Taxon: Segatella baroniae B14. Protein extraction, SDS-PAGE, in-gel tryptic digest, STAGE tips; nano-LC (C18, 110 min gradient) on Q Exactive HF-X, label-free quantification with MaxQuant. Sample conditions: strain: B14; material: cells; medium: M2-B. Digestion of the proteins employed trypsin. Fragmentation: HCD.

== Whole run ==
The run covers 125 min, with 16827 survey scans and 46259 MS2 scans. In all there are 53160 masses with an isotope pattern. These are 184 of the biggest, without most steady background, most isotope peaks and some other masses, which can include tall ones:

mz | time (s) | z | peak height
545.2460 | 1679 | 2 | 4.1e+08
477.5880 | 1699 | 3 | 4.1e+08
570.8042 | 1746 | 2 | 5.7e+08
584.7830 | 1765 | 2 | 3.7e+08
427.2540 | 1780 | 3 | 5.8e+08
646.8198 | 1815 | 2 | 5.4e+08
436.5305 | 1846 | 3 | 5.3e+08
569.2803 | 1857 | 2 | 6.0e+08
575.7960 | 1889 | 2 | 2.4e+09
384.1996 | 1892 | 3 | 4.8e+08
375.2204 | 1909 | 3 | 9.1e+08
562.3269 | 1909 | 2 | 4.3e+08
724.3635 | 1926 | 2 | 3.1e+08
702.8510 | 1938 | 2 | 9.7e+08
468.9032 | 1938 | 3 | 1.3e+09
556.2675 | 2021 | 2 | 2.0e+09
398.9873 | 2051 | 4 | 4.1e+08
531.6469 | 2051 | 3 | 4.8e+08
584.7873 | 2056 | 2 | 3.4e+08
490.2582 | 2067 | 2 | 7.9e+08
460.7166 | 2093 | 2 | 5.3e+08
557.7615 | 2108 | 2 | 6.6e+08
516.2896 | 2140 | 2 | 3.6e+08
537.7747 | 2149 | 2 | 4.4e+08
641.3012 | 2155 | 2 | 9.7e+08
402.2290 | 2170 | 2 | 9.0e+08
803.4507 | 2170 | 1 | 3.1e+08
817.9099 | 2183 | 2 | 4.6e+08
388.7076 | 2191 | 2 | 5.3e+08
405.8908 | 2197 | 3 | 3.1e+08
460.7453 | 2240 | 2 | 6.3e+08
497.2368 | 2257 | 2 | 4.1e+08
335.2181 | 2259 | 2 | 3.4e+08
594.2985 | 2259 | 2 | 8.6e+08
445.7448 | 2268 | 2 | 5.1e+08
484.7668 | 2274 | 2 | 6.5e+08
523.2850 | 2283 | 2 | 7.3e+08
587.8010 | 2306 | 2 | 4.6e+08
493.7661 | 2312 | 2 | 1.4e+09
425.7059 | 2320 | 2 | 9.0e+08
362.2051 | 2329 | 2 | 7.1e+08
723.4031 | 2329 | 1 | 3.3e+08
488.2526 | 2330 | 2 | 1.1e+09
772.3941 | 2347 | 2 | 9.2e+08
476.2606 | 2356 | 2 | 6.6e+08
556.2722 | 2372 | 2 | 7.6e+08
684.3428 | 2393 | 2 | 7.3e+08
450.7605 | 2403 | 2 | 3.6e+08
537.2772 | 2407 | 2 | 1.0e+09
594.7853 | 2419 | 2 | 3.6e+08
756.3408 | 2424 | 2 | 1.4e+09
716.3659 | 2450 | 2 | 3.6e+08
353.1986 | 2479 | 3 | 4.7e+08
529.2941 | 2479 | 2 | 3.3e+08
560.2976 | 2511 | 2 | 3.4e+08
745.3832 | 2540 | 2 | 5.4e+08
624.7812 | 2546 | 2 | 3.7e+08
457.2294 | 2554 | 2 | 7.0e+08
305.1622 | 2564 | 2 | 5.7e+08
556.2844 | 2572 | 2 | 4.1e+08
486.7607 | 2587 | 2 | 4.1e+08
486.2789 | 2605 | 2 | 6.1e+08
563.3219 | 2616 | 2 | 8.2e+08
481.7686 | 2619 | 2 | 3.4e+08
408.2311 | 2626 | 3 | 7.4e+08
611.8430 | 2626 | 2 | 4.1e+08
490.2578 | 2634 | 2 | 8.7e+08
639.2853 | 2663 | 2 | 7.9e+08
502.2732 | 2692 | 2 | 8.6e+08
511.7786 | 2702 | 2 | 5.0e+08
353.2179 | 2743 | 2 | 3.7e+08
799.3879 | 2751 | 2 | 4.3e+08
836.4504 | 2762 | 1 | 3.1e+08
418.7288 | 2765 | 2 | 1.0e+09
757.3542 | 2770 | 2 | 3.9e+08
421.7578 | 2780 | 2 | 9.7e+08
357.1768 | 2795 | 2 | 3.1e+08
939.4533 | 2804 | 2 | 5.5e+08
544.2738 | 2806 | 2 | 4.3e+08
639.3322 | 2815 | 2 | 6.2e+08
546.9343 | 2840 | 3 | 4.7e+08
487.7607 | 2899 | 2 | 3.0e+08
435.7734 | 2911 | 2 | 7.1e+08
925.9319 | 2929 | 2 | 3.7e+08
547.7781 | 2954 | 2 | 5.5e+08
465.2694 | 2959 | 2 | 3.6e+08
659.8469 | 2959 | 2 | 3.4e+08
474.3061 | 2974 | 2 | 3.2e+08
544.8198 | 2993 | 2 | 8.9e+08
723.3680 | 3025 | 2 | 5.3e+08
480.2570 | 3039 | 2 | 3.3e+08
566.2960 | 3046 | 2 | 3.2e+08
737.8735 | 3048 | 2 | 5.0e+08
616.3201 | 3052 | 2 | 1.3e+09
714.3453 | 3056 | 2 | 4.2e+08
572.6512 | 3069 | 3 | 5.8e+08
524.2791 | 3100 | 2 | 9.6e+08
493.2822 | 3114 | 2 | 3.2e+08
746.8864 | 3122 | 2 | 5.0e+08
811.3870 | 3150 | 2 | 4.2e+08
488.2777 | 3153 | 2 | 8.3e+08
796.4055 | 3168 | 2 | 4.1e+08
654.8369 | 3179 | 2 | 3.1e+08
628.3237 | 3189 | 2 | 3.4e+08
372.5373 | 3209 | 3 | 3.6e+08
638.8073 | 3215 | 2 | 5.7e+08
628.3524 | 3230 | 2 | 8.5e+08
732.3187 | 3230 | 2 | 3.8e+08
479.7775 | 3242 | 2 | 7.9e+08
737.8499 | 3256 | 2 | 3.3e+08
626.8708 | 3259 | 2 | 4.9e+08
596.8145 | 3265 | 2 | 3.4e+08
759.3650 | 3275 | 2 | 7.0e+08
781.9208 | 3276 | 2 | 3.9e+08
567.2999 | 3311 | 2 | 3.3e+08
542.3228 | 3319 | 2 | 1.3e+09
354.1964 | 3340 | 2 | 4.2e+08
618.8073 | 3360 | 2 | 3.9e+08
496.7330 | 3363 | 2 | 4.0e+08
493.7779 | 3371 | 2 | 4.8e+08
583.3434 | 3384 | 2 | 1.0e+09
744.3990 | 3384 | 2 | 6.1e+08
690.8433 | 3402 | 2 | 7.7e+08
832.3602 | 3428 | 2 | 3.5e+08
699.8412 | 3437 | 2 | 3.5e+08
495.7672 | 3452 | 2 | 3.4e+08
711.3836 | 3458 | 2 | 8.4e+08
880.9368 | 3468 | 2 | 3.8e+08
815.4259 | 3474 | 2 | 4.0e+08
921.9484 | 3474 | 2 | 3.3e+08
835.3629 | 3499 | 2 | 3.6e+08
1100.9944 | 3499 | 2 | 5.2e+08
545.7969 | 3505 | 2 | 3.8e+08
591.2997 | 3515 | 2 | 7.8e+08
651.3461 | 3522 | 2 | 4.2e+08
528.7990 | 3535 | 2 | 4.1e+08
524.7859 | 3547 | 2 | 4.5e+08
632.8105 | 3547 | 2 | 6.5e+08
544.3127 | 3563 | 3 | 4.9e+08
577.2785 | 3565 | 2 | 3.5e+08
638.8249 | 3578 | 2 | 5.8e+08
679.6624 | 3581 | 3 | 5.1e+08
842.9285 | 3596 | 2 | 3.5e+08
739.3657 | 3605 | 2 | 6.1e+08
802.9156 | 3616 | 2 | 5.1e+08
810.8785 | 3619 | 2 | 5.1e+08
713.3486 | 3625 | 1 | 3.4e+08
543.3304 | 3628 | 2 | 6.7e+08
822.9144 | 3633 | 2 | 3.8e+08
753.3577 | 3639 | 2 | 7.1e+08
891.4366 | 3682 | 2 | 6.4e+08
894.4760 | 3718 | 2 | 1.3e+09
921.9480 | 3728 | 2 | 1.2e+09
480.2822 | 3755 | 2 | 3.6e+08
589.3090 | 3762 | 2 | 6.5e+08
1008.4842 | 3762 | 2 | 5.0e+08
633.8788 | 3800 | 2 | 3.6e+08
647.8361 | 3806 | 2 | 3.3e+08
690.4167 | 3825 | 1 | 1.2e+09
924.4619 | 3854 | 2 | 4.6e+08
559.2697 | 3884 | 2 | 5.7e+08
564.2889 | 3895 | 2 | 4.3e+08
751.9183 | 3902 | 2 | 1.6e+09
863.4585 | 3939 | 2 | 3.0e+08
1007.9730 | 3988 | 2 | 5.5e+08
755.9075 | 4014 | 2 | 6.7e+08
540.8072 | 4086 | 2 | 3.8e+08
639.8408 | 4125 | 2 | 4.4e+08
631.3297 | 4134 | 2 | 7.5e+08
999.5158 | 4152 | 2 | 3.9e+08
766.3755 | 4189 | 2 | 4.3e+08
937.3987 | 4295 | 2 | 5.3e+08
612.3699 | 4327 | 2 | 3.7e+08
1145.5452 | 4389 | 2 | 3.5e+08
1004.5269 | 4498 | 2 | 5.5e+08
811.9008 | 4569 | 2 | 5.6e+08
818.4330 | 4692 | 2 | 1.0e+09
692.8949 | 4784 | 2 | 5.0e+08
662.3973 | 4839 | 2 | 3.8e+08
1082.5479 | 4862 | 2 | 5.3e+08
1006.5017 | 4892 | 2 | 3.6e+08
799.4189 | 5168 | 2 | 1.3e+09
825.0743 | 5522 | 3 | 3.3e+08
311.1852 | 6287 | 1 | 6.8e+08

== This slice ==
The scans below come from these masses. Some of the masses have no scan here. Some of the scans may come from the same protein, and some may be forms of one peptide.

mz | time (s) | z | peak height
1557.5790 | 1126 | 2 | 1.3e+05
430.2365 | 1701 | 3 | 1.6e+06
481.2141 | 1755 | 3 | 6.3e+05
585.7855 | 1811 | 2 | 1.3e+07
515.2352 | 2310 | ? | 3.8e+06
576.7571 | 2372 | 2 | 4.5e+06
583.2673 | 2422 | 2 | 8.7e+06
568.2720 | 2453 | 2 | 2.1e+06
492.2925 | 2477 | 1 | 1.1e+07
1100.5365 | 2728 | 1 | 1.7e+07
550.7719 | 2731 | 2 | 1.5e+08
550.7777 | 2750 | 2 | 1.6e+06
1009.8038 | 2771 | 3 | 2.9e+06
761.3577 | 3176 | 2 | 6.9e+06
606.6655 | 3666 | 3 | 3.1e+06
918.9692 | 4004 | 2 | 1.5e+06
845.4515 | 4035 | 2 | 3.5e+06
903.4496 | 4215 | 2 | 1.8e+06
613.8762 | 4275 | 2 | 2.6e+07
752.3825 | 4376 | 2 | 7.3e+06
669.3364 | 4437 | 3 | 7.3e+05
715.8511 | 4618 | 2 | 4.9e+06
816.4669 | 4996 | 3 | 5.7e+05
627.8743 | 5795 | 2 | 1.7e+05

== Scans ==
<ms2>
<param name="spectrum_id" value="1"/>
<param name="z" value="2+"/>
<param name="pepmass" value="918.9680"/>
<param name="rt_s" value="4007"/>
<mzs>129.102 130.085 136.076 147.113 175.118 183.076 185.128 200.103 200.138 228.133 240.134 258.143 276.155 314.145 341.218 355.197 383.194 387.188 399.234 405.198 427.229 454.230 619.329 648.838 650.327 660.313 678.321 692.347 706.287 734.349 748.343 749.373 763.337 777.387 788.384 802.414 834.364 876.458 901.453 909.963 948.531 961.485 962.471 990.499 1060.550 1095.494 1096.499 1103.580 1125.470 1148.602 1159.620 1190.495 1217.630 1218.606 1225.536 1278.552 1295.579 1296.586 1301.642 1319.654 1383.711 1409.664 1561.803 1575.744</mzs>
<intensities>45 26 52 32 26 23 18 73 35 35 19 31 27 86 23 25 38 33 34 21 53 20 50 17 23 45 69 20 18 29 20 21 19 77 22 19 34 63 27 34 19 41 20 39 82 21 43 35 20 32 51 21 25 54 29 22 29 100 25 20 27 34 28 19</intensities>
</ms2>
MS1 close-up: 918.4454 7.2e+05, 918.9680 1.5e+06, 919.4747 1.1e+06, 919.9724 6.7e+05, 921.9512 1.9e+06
Interpreted peaks: y9 = 1060.550, b8 = 777.387, b7 = 678.321, b9 = 876.458, b12 = 1218.606, y10 = 1159.620, y5 = 619.329, y1-H2O = 129.102, b7-H2O = 660.313, y8 = 961.485, b10 = 990.499, b4 = 383.194, internal NI-CO = 200.138, internal NI = 228.133, b11 = 1103.580, parent-H2O 2+ = 909.963, y3-H2O = 387.188, y1 = 147.113, y2-H2O = 258.143, y6 = 734.349, b15 = 1561.803, y2 = 276.155, y12 = 1383.711, y1-NH3 = 130.085, b13-H2O = 1301.642, a4 = 355.197, a7 = 650.327, y3 = 405.198, b5 = 454.230, b13 = 1319.654, internal LA = 185.128, y11 2+ = 648.838
Rank 1: [-17.0265]-QGTLASHVVNIDTLEEK
Estimated probability: 98%

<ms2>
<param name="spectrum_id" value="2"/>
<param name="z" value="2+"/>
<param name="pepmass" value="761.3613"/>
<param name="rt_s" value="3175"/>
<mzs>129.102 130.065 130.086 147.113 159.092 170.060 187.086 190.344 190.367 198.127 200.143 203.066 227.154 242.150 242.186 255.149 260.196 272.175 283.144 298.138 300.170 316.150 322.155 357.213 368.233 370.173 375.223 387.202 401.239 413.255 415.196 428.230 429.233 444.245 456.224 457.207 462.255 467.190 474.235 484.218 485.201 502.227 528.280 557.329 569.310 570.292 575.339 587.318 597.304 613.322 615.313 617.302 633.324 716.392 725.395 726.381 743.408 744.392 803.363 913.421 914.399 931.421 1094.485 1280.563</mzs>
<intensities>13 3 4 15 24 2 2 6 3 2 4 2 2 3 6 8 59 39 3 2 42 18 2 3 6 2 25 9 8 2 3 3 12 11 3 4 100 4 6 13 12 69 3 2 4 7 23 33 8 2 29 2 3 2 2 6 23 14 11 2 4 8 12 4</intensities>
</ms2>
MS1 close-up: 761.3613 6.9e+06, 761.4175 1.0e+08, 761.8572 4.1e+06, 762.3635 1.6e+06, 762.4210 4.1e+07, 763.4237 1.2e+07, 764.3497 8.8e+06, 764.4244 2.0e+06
Interpreted peaks: immonium W = 159.092, y9 = 1094.485, y7 = 803.363, y8 = 931.421, y10 = 1280.563, y8-NH3 = 914.399, y8-H2O 2+ = 457.207, b4 = 428.230, b3 = 242.150, y5 = 617.302
Rank 1: GAIWYQGEDNVNR
Estimated probability: 90%

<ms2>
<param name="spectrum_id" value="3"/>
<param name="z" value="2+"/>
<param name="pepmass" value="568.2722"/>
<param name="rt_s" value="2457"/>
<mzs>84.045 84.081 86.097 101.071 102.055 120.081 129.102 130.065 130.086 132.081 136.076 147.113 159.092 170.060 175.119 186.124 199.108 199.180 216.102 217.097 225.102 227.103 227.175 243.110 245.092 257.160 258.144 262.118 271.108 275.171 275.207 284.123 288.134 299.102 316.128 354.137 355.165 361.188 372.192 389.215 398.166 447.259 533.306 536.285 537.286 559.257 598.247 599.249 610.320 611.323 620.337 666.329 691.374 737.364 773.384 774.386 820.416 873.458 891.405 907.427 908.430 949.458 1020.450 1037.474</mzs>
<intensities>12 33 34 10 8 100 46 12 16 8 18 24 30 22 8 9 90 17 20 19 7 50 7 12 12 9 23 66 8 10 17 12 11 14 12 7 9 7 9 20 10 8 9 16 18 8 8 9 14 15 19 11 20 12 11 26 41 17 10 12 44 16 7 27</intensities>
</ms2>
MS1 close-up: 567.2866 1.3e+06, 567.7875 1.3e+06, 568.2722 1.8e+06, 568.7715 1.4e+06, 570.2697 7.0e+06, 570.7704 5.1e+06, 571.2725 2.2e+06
Interpreted peaks: y8 = 820.416, immonium L/I = 86.097, immonium W = 159.092, y7 = 691.374, y6 = 620.337, y9 = 949.458, b2 = 316.128, immonium E-H2O = 84.045, a2 = 288.134, y5 = 533.306, y1 = 175.119, immonium E = 102.055
Rank 1: WEEASSASIR
Estimated probability: 99%

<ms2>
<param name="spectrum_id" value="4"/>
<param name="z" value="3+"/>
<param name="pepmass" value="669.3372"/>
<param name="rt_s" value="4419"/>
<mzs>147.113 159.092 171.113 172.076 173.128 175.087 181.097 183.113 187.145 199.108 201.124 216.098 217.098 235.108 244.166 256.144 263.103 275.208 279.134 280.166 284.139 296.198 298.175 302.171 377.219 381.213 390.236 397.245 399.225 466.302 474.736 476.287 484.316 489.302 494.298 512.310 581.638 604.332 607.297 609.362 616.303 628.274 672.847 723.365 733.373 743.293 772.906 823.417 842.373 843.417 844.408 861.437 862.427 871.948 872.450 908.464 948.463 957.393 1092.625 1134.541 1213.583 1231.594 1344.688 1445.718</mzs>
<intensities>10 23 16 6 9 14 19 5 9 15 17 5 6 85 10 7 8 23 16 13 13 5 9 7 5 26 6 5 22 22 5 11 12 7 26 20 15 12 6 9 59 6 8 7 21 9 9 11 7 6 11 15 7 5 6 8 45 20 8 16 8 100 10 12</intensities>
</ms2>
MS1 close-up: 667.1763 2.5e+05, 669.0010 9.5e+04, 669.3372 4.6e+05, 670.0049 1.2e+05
Interpreted peaks: y10 = 1231.594, a2 = 235.108, y10 2+ = 616.303, y8 = 948.463, y2 = 275.208, immonium W = 159.092, internal PTVT = 399.225, y6 = 733.373, internal PTVTL = 512.310, internal PT-H2O = 181.097, internal TV = 201.124, y9 = 1134.541, internal PT-CO = 171.113, y7 = 861.437, internal PT = 199.108, y15 3+ = 581.638, internal PW = 284.139, internal PTV-H2O = 280.166, y12 = 1445.718, y5 = 604.332, y14 2+ = 823.417, y7-NH3 = 844.408, y1 = 147.113, y11 = 1344.688, y13 2+ = 772.906, internal PTV = 298.175, internal PTVTLP = 609.362, internal TV-CO = 173.128, y11 2+ = 672.847, y10-H2O = 1213.583, b2 = 263.103, internal PW-CO = 256.144, y4 = 489.302, internal TVT = 302.171, y12 2+ = 723.365, internal PWSQE = 628.274, y15 2+ isotope = 872.450, y10-H2O 2+ = 607.297, y3 = 390.236, y7-H2O = 843.417, y8 2+ = 474.736, internal TV-H2O = 183.113, y15 2+ = 871.948, internal SQ = 216.098
Rank 1: DFPTVTLPWSQEDVDKK at M+1
Estimated probability: 99%

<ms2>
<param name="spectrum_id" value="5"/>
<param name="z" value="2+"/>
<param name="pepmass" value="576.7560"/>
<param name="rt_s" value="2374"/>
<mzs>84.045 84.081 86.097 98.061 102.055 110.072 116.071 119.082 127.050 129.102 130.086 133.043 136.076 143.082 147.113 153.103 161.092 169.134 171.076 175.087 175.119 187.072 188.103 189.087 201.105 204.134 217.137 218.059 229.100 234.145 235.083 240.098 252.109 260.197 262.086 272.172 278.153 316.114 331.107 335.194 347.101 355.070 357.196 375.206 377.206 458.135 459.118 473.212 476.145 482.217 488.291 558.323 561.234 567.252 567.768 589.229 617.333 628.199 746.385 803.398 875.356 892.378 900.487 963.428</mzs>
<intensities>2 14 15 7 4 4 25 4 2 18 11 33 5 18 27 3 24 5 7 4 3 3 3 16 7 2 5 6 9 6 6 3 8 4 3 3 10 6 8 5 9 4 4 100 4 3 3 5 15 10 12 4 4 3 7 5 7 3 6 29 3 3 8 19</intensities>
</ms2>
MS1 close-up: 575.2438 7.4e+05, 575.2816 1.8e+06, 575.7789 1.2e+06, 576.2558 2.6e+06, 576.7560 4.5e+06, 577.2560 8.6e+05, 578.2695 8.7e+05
Interpreted peaks: y3 = 375.206, immonium C(cam) = 133.043, y7 = 803.398, y1 = 147.113, a2 = 161.092, y8 = 963.428, y1-H2O = 129.102, b2 = 189.087, internal C[+57.0215]GEE = 476.145, immonium L/I = 86.097, immonium K-NH3 = 84.081, y4 = 488.291, y1-NH3 = 130.086, y8 2+ = 482.217, y2 = 278.153, internal PM = 229.100, internal C[+57.0215]GE = 347.101, b3-H2O = 331.107, y5 = 617.333, internal PM-CO = 201.105, b2-H2O = 171.076, internal C[+57.0215]G = 218.059, internal GEE = 316.114, y8-H2O 2+ = 473.212, y3-H2O = 357.196, immonium E = 102.055, internal GE = 187.072, parent-H2O 2+ = 567.252, internal TC[+57.0215] = 262.086, immonium E-H2O = 84.045
Rank 1: STC[+57.0215]GEEIPMK at M+1
Estimated probability: 99%

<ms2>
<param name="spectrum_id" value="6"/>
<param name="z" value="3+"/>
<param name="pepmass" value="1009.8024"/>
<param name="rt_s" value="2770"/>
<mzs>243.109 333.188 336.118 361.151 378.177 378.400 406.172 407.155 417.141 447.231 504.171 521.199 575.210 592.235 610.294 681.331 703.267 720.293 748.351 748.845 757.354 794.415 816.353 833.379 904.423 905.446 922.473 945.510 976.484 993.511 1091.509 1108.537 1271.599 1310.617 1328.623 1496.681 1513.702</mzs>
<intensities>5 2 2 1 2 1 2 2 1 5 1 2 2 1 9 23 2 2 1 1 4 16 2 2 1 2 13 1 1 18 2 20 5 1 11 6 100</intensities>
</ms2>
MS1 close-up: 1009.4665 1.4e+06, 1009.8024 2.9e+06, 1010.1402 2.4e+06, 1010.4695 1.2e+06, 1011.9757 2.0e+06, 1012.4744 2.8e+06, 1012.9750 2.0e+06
Interpreted peaks: no assignments
Rank 1: unknown

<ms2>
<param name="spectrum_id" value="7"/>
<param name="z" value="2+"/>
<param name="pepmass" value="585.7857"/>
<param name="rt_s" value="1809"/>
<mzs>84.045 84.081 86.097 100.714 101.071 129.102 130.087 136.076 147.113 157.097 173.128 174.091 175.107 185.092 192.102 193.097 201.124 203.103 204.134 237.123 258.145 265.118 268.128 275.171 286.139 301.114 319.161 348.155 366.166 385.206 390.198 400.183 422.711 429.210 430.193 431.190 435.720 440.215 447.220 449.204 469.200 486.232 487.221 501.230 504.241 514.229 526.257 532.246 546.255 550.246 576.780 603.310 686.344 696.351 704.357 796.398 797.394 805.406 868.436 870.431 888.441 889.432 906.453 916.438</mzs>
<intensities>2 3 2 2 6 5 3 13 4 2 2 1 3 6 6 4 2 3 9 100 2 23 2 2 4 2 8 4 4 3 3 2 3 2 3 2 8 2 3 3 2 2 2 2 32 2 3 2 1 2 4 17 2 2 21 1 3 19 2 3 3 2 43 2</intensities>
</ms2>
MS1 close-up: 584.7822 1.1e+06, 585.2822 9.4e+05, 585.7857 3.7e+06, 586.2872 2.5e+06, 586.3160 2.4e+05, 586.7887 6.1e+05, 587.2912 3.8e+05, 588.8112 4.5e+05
Interpreted peaks: a2 = 237.123, y9 = 906.453, y5 = 504.241, b2 = 265.118, y7 = 704.357, y8 = 805.406, y6 = 603.310, immonium Y = 136.076, y2 = 204.134, y3 = 319.161, internal TT-H2O = 185.092, immonium Q = 101.071, y1-H2O = 129.102, b3 = 366.166, y1 = 147.113, b3-H2O = 348.155, parent-H2O 2+ = 576.780, y4 = 447.220, y9-H2O = 888.441, y10-H2O 2+ = 526.257, immonium K-NH3 = 84.081, internal TT = 203.103, b4-H2O = 449.204, y1-NH3 = 130.087, internal TT-CO = 175.107, y4-NH3 = 430.193, internal VG = 157.097, internal VGQD = 400.183, immonium Q-NH3 = 84.045, y9-NH3 = 889.432, internal TV-CO = 173.128, y7-H2O = 686.344, internal GQD = 301.114, internal TVG = 258.145, y5-H2O = 486.232, y4-H2O = 429.210, internal TV = 201.124, b5-H2O = 550.246
Rank 1: TYTTTVGQDGK
Estimated probability: 99%

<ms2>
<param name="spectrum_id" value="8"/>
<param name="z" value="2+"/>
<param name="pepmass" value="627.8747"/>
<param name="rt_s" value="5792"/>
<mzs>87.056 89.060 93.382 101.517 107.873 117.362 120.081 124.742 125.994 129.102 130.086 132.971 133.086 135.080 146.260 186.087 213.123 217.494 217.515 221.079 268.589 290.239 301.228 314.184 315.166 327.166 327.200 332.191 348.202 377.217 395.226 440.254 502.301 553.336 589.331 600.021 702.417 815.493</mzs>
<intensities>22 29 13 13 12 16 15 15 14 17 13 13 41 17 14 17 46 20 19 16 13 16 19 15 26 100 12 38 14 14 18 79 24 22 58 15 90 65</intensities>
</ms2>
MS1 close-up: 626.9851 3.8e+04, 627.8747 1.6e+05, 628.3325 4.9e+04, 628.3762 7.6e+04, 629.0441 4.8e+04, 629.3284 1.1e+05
Interpreted peaks: b3 = 327.166, y7 = 702.417, b4 = 440.254, y8 = 815.493, y6 = 589.331, b2 = 213.123, y3 = 332.191, y3-NH3 = 315.166, y5 = 502.301, b5 = 553.336, immonium N = 87.056, y1-H2O = 129.102, internal AN = 186.087, y3-H2O = 314.184, y1-NH3 = 130.086
Rank 1: [+27.9949]-LANLLLSAVQGK
Estimated probability: 90%

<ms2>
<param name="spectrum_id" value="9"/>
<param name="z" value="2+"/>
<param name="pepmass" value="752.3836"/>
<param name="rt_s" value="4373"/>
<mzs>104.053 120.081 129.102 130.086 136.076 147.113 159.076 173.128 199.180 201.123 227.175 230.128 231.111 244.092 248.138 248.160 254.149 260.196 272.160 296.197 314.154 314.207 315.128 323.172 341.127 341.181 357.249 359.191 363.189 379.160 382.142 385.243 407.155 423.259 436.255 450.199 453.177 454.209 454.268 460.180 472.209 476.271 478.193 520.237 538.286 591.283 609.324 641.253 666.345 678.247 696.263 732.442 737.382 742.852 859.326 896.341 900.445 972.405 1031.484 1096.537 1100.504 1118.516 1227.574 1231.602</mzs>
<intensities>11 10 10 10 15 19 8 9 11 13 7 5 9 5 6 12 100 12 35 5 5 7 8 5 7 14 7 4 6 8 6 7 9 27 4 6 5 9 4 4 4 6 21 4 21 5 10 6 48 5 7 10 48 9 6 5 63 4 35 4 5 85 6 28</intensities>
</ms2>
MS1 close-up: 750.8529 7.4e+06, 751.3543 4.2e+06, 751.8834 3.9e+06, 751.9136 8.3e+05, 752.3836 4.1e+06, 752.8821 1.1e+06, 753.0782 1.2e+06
Interpreted peaks: b3-H2O = 254.149, y10 = 1118.516, y8 = 900.445, y7 = 737.382, y6 = 666.345, y9 = 1031.484, b3 = 272.160, y11 = 1231.602, y3 = 423.259, y4 = 538.286, y1 = 147.113, immonium Y = 136.076, internal SI = 201.123, y2 = 260.196, internal IL-CO = 199.180, immonium M = 104.053, y1-H2O = 129.102, y1-NH3 = 130.086, y5 = 609.324, internal SI-CO = 173.128, internal GADY = 407.155, b2 = 159.076, internal AGAD = 315.128, internal SIL = 314.207, b4 = 385.243, internal IL = 227.175, a4 = 357.249, internal SMY = 382.142, internal GAD = 244.092, y10-H2O = 1100.504, internal SIL-H2O = 296.197, internal SMYA = 453.177, b5-H2O = 454.268
Rank 1: ASILSMYAGADYIK at M+1
Estimated probability: 99%

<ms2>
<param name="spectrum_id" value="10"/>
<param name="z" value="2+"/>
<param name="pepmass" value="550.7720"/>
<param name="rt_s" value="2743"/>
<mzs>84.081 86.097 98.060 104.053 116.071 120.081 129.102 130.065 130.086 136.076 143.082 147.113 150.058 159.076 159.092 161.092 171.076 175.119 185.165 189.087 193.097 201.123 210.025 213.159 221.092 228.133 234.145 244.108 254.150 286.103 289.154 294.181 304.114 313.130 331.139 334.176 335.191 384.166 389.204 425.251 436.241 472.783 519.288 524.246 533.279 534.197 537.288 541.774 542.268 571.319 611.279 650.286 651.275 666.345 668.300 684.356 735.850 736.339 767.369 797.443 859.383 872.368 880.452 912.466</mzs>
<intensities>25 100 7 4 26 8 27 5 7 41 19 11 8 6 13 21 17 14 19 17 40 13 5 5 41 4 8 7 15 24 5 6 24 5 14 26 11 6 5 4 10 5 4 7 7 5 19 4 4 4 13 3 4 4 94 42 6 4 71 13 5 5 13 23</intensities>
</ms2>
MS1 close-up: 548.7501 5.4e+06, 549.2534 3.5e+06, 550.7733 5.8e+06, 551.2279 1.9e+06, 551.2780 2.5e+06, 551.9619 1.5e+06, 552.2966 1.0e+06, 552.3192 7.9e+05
Interpreted peaks: immonium L/I = 86.097, y6 = 684.356, y1-H2O = 129.102, immonium K-NH3 = 84.081, b3-H2O = 286.103, b3 = 304.114, y8 = 912.466, a2 = 161.092, y5 = 537.288, b2-H2O = 171.076, b2 = 189.087, y7 = 797.443, y1 = 147.113, y3 = 335.191, y4 = 436.241, y2 = 234.145, immonium F = 120.081, y1-NH3 = 130.086, parent-NH3 2+ = 542.268, y6-H2O = 666.345, parent-H2O 2+ = 541.774
Rank 1: STDIFTTTSK
Estimated probability: 90%

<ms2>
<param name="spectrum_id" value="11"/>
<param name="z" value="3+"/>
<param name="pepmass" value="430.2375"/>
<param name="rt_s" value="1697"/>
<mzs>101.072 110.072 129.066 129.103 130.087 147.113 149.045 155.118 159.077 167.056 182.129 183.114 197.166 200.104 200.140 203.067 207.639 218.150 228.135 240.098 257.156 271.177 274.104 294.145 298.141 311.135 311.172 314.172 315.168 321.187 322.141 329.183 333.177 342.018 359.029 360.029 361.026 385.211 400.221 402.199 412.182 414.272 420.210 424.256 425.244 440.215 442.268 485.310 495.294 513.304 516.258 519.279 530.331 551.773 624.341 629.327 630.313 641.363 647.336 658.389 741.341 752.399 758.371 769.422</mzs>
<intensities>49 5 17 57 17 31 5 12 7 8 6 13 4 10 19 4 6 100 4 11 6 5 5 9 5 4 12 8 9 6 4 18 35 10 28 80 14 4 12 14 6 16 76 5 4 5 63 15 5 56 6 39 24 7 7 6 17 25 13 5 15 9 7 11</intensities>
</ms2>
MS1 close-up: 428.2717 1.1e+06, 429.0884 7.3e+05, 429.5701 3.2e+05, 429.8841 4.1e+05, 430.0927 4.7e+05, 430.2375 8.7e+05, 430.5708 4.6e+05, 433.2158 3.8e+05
Interpreted peaks: no assignments
Rank 1: no reliable match

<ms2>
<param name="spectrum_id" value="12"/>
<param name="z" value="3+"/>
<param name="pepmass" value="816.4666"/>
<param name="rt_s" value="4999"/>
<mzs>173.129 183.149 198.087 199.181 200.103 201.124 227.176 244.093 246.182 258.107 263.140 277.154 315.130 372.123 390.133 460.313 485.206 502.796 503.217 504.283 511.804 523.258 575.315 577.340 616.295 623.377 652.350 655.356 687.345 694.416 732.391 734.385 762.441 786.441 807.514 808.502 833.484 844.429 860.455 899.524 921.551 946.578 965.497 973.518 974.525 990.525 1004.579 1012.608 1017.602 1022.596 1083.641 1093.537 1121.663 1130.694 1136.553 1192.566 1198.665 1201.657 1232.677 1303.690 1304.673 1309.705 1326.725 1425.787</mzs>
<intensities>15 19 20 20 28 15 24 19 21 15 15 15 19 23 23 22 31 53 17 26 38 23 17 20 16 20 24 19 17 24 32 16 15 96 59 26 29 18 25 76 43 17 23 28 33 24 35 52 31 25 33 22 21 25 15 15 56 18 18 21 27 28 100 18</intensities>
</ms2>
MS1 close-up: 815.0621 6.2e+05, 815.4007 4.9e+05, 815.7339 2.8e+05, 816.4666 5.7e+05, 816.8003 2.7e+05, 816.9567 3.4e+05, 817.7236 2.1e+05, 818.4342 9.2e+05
Interpreted peaks: y11 = 1326.725, y6 = 786.441, y7 = 899.524, b9 = 807.514, y10 = 1198.665, b11-H2O 2+ = 502.796, y8 = 1012.608, b10 = 921.551, b11 2+ = 511.804, b11-H2O = 1004.579, y9 = 1083.641, y11-NH3 = 1309.705, b11 = 1022.596, b8 = 694.416, internal LI = 227.176, y4 = 460.313, y2 = 246.182, b12 = 1121.663, y5 = 623.377, internal LI-CO = 199.181, internal QD = 244.093, internal QDA = 315.130, y11-NH3 2+ = 655.356, y12 = 1425.787, b13-NH3 = 1232.677, internal TV-CO = 173.129, internal TV = 201.124, internal IY = 277.154
Rank 1: IGLKPAGGLNTVQDALIYYTIVK
Estimated probability: 99%

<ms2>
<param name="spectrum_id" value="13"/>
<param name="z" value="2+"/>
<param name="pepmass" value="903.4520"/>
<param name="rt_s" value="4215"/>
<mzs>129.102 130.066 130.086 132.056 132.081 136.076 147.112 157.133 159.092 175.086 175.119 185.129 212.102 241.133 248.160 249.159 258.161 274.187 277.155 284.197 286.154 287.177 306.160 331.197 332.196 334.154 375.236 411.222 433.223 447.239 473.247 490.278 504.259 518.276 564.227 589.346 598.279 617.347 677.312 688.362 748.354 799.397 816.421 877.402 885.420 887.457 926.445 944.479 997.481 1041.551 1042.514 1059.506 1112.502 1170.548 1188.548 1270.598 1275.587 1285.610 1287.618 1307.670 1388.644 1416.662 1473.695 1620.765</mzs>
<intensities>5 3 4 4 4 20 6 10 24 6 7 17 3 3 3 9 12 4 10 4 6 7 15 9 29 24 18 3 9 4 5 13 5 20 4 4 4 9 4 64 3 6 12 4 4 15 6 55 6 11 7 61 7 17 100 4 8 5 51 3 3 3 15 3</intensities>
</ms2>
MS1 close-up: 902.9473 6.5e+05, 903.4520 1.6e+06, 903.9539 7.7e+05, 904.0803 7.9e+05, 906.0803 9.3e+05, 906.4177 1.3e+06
Interpreted peaks: immonium Y = 136.076, y10 = 1041.551, b2 = 277.155, y3 = 331.197, a2 = 249.159, y1 = 147.112, y12 = 1285.610, y1-H2O = 129.102, y1-NH3 = 130.086, y13 = 1416.662
Rank 1: YLLMDEPTNGLDIPSK
Estimated probability: 70%
Could also be: something unlisted - 30%

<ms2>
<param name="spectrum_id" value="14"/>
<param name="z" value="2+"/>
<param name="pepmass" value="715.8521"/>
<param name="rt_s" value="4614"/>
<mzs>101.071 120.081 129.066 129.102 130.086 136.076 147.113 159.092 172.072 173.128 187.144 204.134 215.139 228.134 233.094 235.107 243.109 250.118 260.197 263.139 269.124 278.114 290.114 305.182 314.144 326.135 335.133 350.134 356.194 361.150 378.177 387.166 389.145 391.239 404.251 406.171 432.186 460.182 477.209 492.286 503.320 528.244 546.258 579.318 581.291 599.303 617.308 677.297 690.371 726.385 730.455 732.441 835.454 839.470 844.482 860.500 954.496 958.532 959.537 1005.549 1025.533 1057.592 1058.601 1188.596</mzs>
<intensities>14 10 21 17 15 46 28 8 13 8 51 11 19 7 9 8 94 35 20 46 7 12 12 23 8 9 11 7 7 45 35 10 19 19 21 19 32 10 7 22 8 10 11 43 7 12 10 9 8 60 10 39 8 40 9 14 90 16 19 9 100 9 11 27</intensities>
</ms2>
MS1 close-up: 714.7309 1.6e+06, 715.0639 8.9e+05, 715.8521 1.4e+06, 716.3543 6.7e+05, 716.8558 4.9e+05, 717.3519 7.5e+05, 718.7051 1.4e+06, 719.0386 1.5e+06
Interpreted peaks: y9 = 1025.533, b3 = 243.109, y8 = 954.496, y6 = 726.385, immonium Y = 136.076, y5 = 579.318, y7 = 839.470, internal NY-CO = 250.118, a4 = 378.177, y1 = 147.113, y10 = 1188.596, y4 = 492.286, b2 = 129.066, y2 = 260.197, b4-NH3 = 389.145, b4 = 406.171, y3 = 391.239, y1-H2O = 129.102, y1-NH3 = 130.086, a2 = 101.071, internal GN = 172.072, internal NY = 278.114, internal GNY = 335.133, immonium F = 120.081, b5-NH3 = 460.182, internal TM = 233.094, internal YA = 235.107, internal YAD = 350.134, b5 = 477.209
Rank 1: AGNYADLFSTMIK
Estimated probability: 99%

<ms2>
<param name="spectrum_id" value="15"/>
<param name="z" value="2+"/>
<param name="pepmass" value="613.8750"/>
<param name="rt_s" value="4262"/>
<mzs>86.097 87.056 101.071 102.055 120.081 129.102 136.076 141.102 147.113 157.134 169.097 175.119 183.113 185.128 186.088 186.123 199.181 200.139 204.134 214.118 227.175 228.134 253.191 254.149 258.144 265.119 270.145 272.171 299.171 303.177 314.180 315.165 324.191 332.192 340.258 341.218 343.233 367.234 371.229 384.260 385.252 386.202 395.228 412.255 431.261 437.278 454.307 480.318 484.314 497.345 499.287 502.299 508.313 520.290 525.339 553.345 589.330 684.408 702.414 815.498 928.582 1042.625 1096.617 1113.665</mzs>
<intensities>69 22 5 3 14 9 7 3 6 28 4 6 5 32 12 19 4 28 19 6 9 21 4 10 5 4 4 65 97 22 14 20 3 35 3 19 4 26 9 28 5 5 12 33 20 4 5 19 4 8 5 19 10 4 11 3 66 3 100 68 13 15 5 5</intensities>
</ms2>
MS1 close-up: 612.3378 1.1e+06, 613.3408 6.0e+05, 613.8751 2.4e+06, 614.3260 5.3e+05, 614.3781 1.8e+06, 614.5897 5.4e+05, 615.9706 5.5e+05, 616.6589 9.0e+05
Compared with scan 8, the neutral mass is about 28.00 Da lighter. The peaks in common include scan 8's y3, y5, y6, y7 and y8. Shifted by that mass: scan 8's b2 to 185.128, b3 to 299.171, b4 to 412.255, b5 to 525.339.
Interpreted peaks: y7 = 702.414, b3 = 299.171, immonium L/I = 86.097, y8 = 815.498, y6 = 589.330, y3 = 332.192, b4 = 412.255, b2 = 185.128, internal NL-CO = 200.139, a4 = 384.260, a2 = 157.134, immonium N = 87.056, internal NL = 228.134, y3-NH3 = 315.165, y4 = 431.261, y5 = 502.299, y2 = 204.134, y2-H2O = 186.123, internal NLL = 341.218, y10 = 1042.625, y3-H2O = 314.180, y9 = 928.582, internal AN = 186.088, b4-NH3 = 395.228, b5 = 525.339, b5-NH3 = 508.313, y1-H2O = 129.102, internal LL = 227.175, internal LSAV = 371.229, a5 = 497.345, y1 = 147.113, internal SAVQ = 386.202, internal SAV = 258.144, y11 = 1113.665, immonium Q = 101.071, internal LL-CO = 199.181, y7-H2O = 684.408, internal LLL = 340.258
Rank 1: LANLLLSAVQGK
Estimated probability: 99%

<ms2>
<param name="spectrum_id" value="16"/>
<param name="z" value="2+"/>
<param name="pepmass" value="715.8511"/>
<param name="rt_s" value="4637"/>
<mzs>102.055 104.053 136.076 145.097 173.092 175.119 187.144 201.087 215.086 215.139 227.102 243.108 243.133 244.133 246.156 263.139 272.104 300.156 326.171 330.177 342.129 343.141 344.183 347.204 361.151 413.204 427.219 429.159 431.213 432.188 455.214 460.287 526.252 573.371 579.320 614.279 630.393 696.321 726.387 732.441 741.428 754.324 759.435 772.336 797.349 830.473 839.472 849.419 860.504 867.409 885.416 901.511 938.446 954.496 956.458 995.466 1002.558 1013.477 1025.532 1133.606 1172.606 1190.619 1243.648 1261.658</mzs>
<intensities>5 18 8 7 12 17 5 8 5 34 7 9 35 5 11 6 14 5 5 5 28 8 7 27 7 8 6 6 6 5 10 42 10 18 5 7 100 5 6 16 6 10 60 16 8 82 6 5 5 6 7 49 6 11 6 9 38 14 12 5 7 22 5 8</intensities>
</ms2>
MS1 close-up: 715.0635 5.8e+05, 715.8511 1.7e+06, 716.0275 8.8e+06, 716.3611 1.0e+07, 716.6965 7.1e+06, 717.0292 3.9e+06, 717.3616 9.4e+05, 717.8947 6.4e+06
The same precursor as scan 14 and at about the same time. Recurring here: scan 14's b3, y5, y6, y7, y8 and y9.
Interpreted peaks: immonium M = 104.053, y9 = 1025.532, y8 = 954.496, b3 = 243.108, immonium Y = 136.076, y6 = 726.387, y7 = 839.472, y5 = 579.320
Rank 1: AGNYADLFSTMIK
Estimated probability: 90%

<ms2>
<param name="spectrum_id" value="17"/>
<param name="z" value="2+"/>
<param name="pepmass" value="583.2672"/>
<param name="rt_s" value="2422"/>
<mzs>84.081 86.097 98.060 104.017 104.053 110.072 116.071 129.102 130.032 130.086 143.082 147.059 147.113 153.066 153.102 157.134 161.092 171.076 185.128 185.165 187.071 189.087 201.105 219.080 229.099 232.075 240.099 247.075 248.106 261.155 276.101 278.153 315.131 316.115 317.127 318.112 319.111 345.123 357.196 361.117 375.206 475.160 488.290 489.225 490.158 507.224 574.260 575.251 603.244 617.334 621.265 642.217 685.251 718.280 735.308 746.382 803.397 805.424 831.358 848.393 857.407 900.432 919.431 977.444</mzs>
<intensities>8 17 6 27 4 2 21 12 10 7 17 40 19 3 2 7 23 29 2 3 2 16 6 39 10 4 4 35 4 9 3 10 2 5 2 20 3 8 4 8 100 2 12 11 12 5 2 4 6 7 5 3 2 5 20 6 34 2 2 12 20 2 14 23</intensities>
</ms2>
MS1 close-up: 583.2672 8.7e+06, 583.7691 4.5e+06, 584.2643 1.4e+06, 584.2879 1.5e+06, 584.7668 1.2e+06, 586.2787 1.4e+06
Interpreted peaks: y3 = 375.206, y7 = 803.397, b2-H2O = 171.076, a2 = 161.092, y8 = 977.444, y1 = 147.113, immonium L/I = 86.097, b2 = 189.087, internal C[+71.0371]GEE = 490.158, y4 = 488.290, y1-H2O = 129.102, y8 2+ = 489.225, internal PM = 229.099, y2 = 278.153, immonium K-NH3 = 84.081, internal C[+71.0371]GE = 361.117, b3-H2O = 345.123, y5 = 617.334, y1-NH3 = 130.086, internal PM-CO = 201.105, y6 = 746.382, internal GEE = 316.115, internal TC[+71.0371]-CO = 248.106, y3-H2O = 357.196, internal C[+71.0371]G = 232.075, immonium M = 104.053, internal TC[+71.0371] = 276.101, parent-H2O 2+ = 574.260, internal GE = 187.071
Rank 1: STC[+71.0371]GEEIPMK
Estimated probability: 90%

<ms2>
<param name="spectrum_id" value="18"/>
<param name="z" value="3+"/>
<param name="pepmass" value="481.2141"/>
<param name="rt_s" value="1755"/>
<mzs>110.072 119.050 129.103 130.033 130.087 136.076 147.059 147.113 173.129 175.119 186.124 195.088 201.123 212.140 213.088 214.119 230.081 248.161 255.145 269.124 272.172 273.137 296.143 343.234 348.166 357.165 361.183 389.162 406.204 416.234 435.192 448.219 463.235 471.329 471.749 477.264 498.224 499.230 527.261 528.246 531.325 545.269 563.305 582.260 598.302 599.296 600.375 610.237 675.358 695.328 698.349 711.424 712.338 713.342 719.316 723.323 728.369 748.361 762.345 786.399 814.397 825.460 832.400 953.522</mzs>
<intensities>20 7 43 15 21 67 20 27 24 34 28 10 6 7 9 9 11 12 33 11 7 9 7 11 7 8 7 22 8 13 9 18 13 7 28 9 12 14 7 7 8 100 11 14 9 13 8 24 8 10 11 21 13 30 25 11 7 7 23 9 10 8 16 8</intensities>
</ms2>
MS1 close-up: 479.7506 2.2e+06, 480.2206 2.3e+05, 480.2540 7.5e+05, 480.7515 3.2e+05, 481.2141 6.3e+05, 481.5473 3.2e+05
Interpreted peaks: y5 = 545.269, immonium Y = 136.076, y1 = 175.119, y6 = 719.316, b5 = 610.237, immonium H = 110.072, y4 = 448.219, y7 = 832.400, b6 = 723.323, a6 = 695.328, y7-H2O = 814.397, y5 2+ = 273.137, y3 = 361.183, y5-NH3 = 528.246, y5-H2O = 527.261
Rank 1: YDHGHLC[+71.0371]PSADR
Estimated probability: 90%

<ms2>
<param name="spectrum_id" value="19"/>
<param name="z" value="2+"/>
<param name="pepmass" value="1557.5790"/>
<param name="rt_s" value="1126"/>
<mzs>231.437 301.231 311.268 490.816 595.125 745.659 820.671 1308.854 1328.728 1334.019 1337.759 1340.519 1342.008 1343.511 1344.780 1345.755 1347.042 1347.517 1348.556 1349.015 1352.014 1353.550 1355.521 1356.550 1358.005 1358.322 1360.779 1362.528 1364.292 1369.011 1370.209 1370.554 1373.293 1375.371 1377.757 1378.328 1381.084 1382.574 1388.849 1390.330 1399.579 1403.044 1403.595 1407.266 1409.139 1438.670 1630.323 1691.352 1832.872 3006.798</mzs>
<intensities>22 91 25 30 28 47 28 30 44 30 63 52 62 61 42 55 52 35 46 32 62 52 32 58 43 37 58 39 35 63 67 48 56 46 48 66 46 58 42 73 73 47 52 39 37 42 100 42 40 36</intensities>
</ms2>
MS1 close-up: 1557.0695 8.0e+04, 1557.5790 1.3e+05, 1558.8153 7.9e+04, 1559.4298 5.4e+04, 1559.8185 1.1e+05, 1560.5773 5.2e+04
Interpreted peaks: no assignments
Rank 1: unassigned

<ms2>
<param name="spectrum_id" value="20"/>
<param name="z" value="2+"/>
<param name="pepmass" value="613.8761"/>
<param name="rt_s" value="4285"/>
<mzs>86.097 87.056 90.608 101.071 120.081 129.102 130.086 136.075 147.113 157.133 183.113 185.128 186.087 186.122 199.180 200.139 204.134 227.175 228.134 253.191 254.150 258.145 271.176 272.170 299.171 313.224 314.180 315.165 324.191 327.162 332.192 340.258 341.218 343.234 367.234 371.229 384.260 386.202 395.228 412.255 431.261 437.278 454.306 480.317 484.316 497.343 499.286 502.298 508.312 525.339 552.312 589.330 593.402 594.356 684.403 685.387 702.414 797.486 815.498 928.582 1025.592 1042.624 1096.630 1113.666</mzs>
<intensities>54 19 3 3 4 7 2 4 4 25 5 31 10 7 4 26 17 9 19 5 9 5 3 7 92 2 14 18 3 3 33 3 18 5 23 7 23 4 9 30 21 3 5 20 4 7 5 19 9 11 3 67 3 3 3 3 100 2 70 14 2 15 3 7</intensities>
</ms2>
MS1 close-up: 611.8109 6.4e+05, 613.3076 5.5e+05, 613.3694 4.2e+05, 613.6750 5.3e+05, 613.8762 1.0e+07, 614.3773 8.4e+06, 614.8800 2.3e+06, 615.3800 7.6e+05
Same precursor as scan 15 and at about the same time. Recurring here: that scan's y4, y5, y6, y7, y8, y9, y10 and y11.
Interpreted peaks: y7 = 702.414, b3 = 299.171, y8 = 815.498, y6 = 589.330, immonium L/I = 86.097, y3 = 332.192, b2 = 185.128, b4 = 412.255, internal NL-CO = 200.139, a2 = 157.133, a4 = 384.260, y4 = 431.261, immonium N = 87.056, y5 = 502.298, internal NL = 228.134, internal NLL = 341.218, y3-NH3 = 315.165, y2 = 204.134, y10 = 1042.624, y9 = 928.582, y3-H2O = 314.180, b5 = 525.339, internal AN = 186.087, b4-NH3 = 395.228, b5-NH3 = 508.312, internal LL = 227.175, a5 = 497.343, y1-H2O = 129.102, internal LSAV = 371.229, y2-H2O = 186.122, y11 = 1113.666, internal SAV = 258.145, y1 = 147.113, internal LL-CO = 199.180, internal SAVQ = 386.202, a3 = 271.176, immonium Q = 101.071, y7-H2O = 684.403, internal LLL = 340.258, y11-NH3 = 1096.630, y7-NH3 = 685.387, y10-NH3 = 1025.592, y8-H2O = 797.486, y1-NH3 = 130.086
Rank 1: LANLLLSAVQGK
Estimated probability: 99%

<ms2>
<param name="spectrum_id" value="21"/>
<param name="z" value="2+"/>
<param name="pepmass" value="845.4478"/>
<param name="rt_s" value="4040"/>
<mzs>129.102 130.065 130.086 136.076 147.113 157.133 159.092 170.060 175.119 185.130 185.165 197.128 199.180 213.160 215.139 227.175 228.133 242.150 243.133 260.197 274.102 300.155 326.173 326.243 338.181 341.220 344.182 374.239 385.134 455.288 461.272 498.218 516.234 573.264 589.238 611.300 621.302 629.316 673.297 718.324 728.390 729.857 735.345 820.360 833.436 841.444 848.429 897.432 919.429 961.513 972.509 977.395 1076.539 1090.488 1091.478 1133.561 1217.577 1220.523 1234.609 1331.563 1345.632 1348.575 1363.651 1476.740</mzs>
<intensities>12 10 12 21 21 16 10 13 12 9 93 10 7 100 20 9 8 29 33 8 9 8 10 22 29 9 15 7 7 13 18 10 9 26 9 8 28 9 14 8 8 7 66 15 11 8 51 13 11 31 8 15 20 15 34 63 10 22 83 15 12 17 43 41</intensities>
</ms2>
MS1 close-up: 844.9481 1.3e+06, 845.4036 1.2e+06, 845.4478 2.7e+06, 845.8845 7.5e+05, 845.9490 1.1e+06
Interpreted peaks: b2 = 213.160, a2 = 185.165, y11 = 1234.609, y6 = 735.345, y10 = 1133.561, y7 = 848.429, y12 = 1363.651, y13 = 1476.740, internal LE = 243.133, y8 = 961.513, y5 = 621.302, b3 = 326.243, y1 = 147.113, y9 = 1076.539, internal LE-CO = 215.139, y4 = 461.272, internal LET = 344.182, b4 = 455.288, y1-NH3 = 130.086, y12-H2O = 1345.632, y1-H2O = 129.102, y11-NH3 = 1217.577, internal LET-H2O = 326.173, internal TGD = 274.102, internal IL = 227.175, internal LLN = 341.220, internal LN = 228.133, y2 = 260.197, y6-NH3 = 718.324, y3 = 374.239, internal IL-CO = 199.180
Rank 1: VILETGDLLNC[+57.0215]SNIK at M+1
Estimated probability: 99%

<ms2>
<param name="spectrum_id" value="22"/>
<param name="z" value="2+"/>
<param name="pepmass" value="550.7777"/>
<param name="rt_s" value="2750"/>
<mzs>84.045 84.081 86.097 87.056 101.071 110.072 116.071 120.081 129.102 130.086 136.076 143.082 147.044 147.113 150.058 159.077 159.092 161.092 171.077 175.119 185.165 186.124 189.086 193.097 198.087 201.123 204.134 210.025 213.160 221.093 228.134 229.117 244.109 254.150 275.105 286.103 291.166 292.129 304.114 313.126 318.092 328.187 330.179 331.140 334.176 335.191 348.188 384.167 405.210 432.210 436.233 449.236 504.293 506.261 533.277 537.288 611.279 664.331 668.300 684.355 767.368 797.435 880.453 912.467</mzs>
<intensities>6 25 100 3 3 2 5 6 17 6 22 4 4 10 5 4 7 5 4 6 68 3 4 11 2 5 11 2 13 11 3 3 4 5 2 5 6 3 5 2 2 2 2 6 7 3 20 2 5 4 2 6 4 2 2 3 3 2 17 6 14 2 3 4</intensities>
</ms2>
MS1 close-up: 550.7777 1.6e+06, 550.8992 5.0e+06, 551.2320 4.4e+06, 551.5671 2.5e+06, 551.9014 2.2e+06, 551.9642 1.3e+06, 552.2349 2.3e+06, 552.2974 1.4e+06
The same precursor as scan 10 and at about the same time. The peaks in common include that scan's b2, b3, y1, y3, y5, y6, y7 and y8.
Interpreted peaks: immonium L/I = 86.097, immonium K-NH3 = 84.081, y1-H2O = 129.102, y1 = 147.113, y6 = 684.355, y1-NH3 = 130.086, immonium F = 120.081, b3 = 304.114, b3-H2O = 286.103, a2 = 161.092, b2-H2O = 171.077, b2 = 189.086, y8 = 912.467, y5 = 537.288, y3 = 335.191, y7 = 797.435
Rank 1: STDIFTTTSK
Estimated probability: 99%

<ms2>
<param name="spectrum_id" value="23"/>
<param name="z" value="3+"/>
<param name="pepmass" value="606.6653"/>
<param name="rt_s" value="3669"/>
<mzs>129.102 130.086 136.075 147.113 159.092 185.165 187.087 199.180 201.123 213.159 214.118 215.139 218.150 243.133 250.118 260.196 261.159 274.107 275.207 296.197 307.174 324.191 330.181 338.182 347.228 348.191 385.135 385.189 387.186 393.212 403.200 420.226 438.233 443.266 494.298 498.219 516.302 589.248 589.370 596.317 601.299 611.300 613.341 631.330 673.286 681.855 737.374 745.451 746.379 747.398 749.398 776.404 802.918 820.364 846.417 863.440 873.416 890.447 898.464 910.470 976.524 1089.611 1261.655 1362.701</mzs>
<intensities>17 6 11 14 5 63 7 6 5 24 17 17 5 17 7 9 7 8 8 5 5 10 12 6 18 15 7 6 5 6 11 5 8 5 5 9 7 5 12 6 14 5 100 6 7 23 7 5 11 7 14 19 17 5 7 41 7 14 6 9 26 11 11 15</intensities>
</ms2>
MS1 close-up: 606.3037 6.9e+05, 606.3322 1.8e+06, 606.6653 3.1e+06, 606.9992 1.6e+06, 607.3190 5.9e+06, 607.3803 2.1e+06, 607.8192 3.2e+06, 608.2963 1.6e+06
Interpreted peaks: a2 = 185.165, y7 = 863.440, y8 = 976.524, b2 = 213.159, y12 2+ = 681.855, y14 2+ = 802.918, y1-H2O = 129.102, y12 = 1362.701, y6 = 749.398, y1 = 147.113, y5 = 589.370, y11 = 1261.655, y9 = 1089.611, y13 2+ = 746.379, y2 = 275.207, y13-H2O 2+ = 737.374, y7-NH3 = 846.417, y11 2+ = 631.330, y1-NH3 = 130.086, internal TGDL = 387.186
Rank 1: VILETGDLLNC[+57.0215]SNIKK at M+1
Estimated probability: 99%

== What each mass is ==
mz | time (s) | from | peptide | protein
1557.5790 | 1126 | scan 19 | unassigned | -
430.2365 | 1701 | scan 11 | unassigned | -
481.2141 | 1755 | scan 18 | YDHGHLC[+71.0371]PSADR | DNA/RNA non-specific endonuclease (D8DUU2)
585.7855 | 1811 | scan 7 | TYTTTVGQDGK | Sialate O-acetylesterase (D8DV19)
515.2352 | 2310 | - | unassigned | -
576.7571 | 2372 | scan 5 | STC[+57.0215]GEEIPMK at M+1 | deoC
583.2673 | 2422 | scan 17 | STC[+71.0371]GEEIPMK | deoC
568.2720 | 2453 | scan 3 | WEEASSASIR | Sialate O-acetylesterase (D8DV19)
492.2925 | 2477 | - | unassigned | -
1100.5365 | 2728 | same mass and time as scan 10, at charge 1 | STDIFTTTSK | DNA/RNA non-specific endonuclease (D8DUU2)
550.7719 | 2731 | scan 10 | STDIFTTTSK | DNA/RNA non-specific endonuclease (D8DUU2)
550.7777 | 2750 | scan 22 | STDIFTTTSK | DNA/RNA non-specific endonuclease (D8DUU2)
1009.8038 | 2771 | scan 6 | unassigned | -
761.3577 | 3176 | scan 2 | GAIWYQGEDNVNR | Sialate O-acetylesterase (D8DV19)
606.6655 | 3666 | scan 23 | VILETGDLLNC[+57.0215]SNIKK at M+1 | deoC
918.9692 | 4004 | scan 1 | [-17.0265]-QGTLASHVVNIDTLEEK | DNA/RNA non-specific endonuclease (D8DUU2)
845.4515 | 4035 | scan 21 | VILETGDLLNC[+57.0215]SNIK at M+1 | deoC
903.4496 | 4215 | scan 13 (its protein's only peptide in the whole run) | YLLMDEPTNGLDIPSK (uncertain) | ABC transporter, ATP-binding protein (D8DZ98), if the peptide is right (rests on one peptide)
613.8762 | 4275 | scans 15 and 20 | LANLLLSAVQGK | deoC
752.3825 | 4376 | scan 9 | ASILSMYAGADYIK at M+1 | deoC
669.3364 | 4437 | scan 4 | DFPTVTLPWSQEDVDKK at M+1 | Sialate O-acetylesterase (D8DV19)
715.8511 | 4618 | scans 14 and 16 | AGNYADLFSTMIK | Sialate O-acetylesterase (D8DV19)
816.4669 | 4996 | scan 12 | IGLKPAGGLNTVQDALIYYTIVK | deoC
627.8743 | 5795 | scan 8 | [+27.9949]-LANLLLSAVQGK | deoC

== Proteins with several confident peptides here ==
- Scans 1, 10, 18 and 22: 3 peptides of DNA/RNA non-specific endonuclease (PBR_1845, D8DUU2, Segatella baroniae). These scans cover residues 90-101, 161-170 and 206-222 of its 254 residues.
- Scans 2, 3, 4, 7, 14 and 16: 5 peptides of Sialate O-acetylesterase (PBR_1219, D8DV19, Segatella baroniae). These scans cover residues 57-67, 158-167, 212-228 and 251-276 of its 466 residues.
- Scans 5, 8, 9, 12, 15, 17, 20, 21 and 23: 6 peptides of Deoxyribose-phosphate aldolase (deoC, D8DXN3, Segatella baroniae). These scans cover residues 191-230, 263-285 and 305-316 of its 321 residues.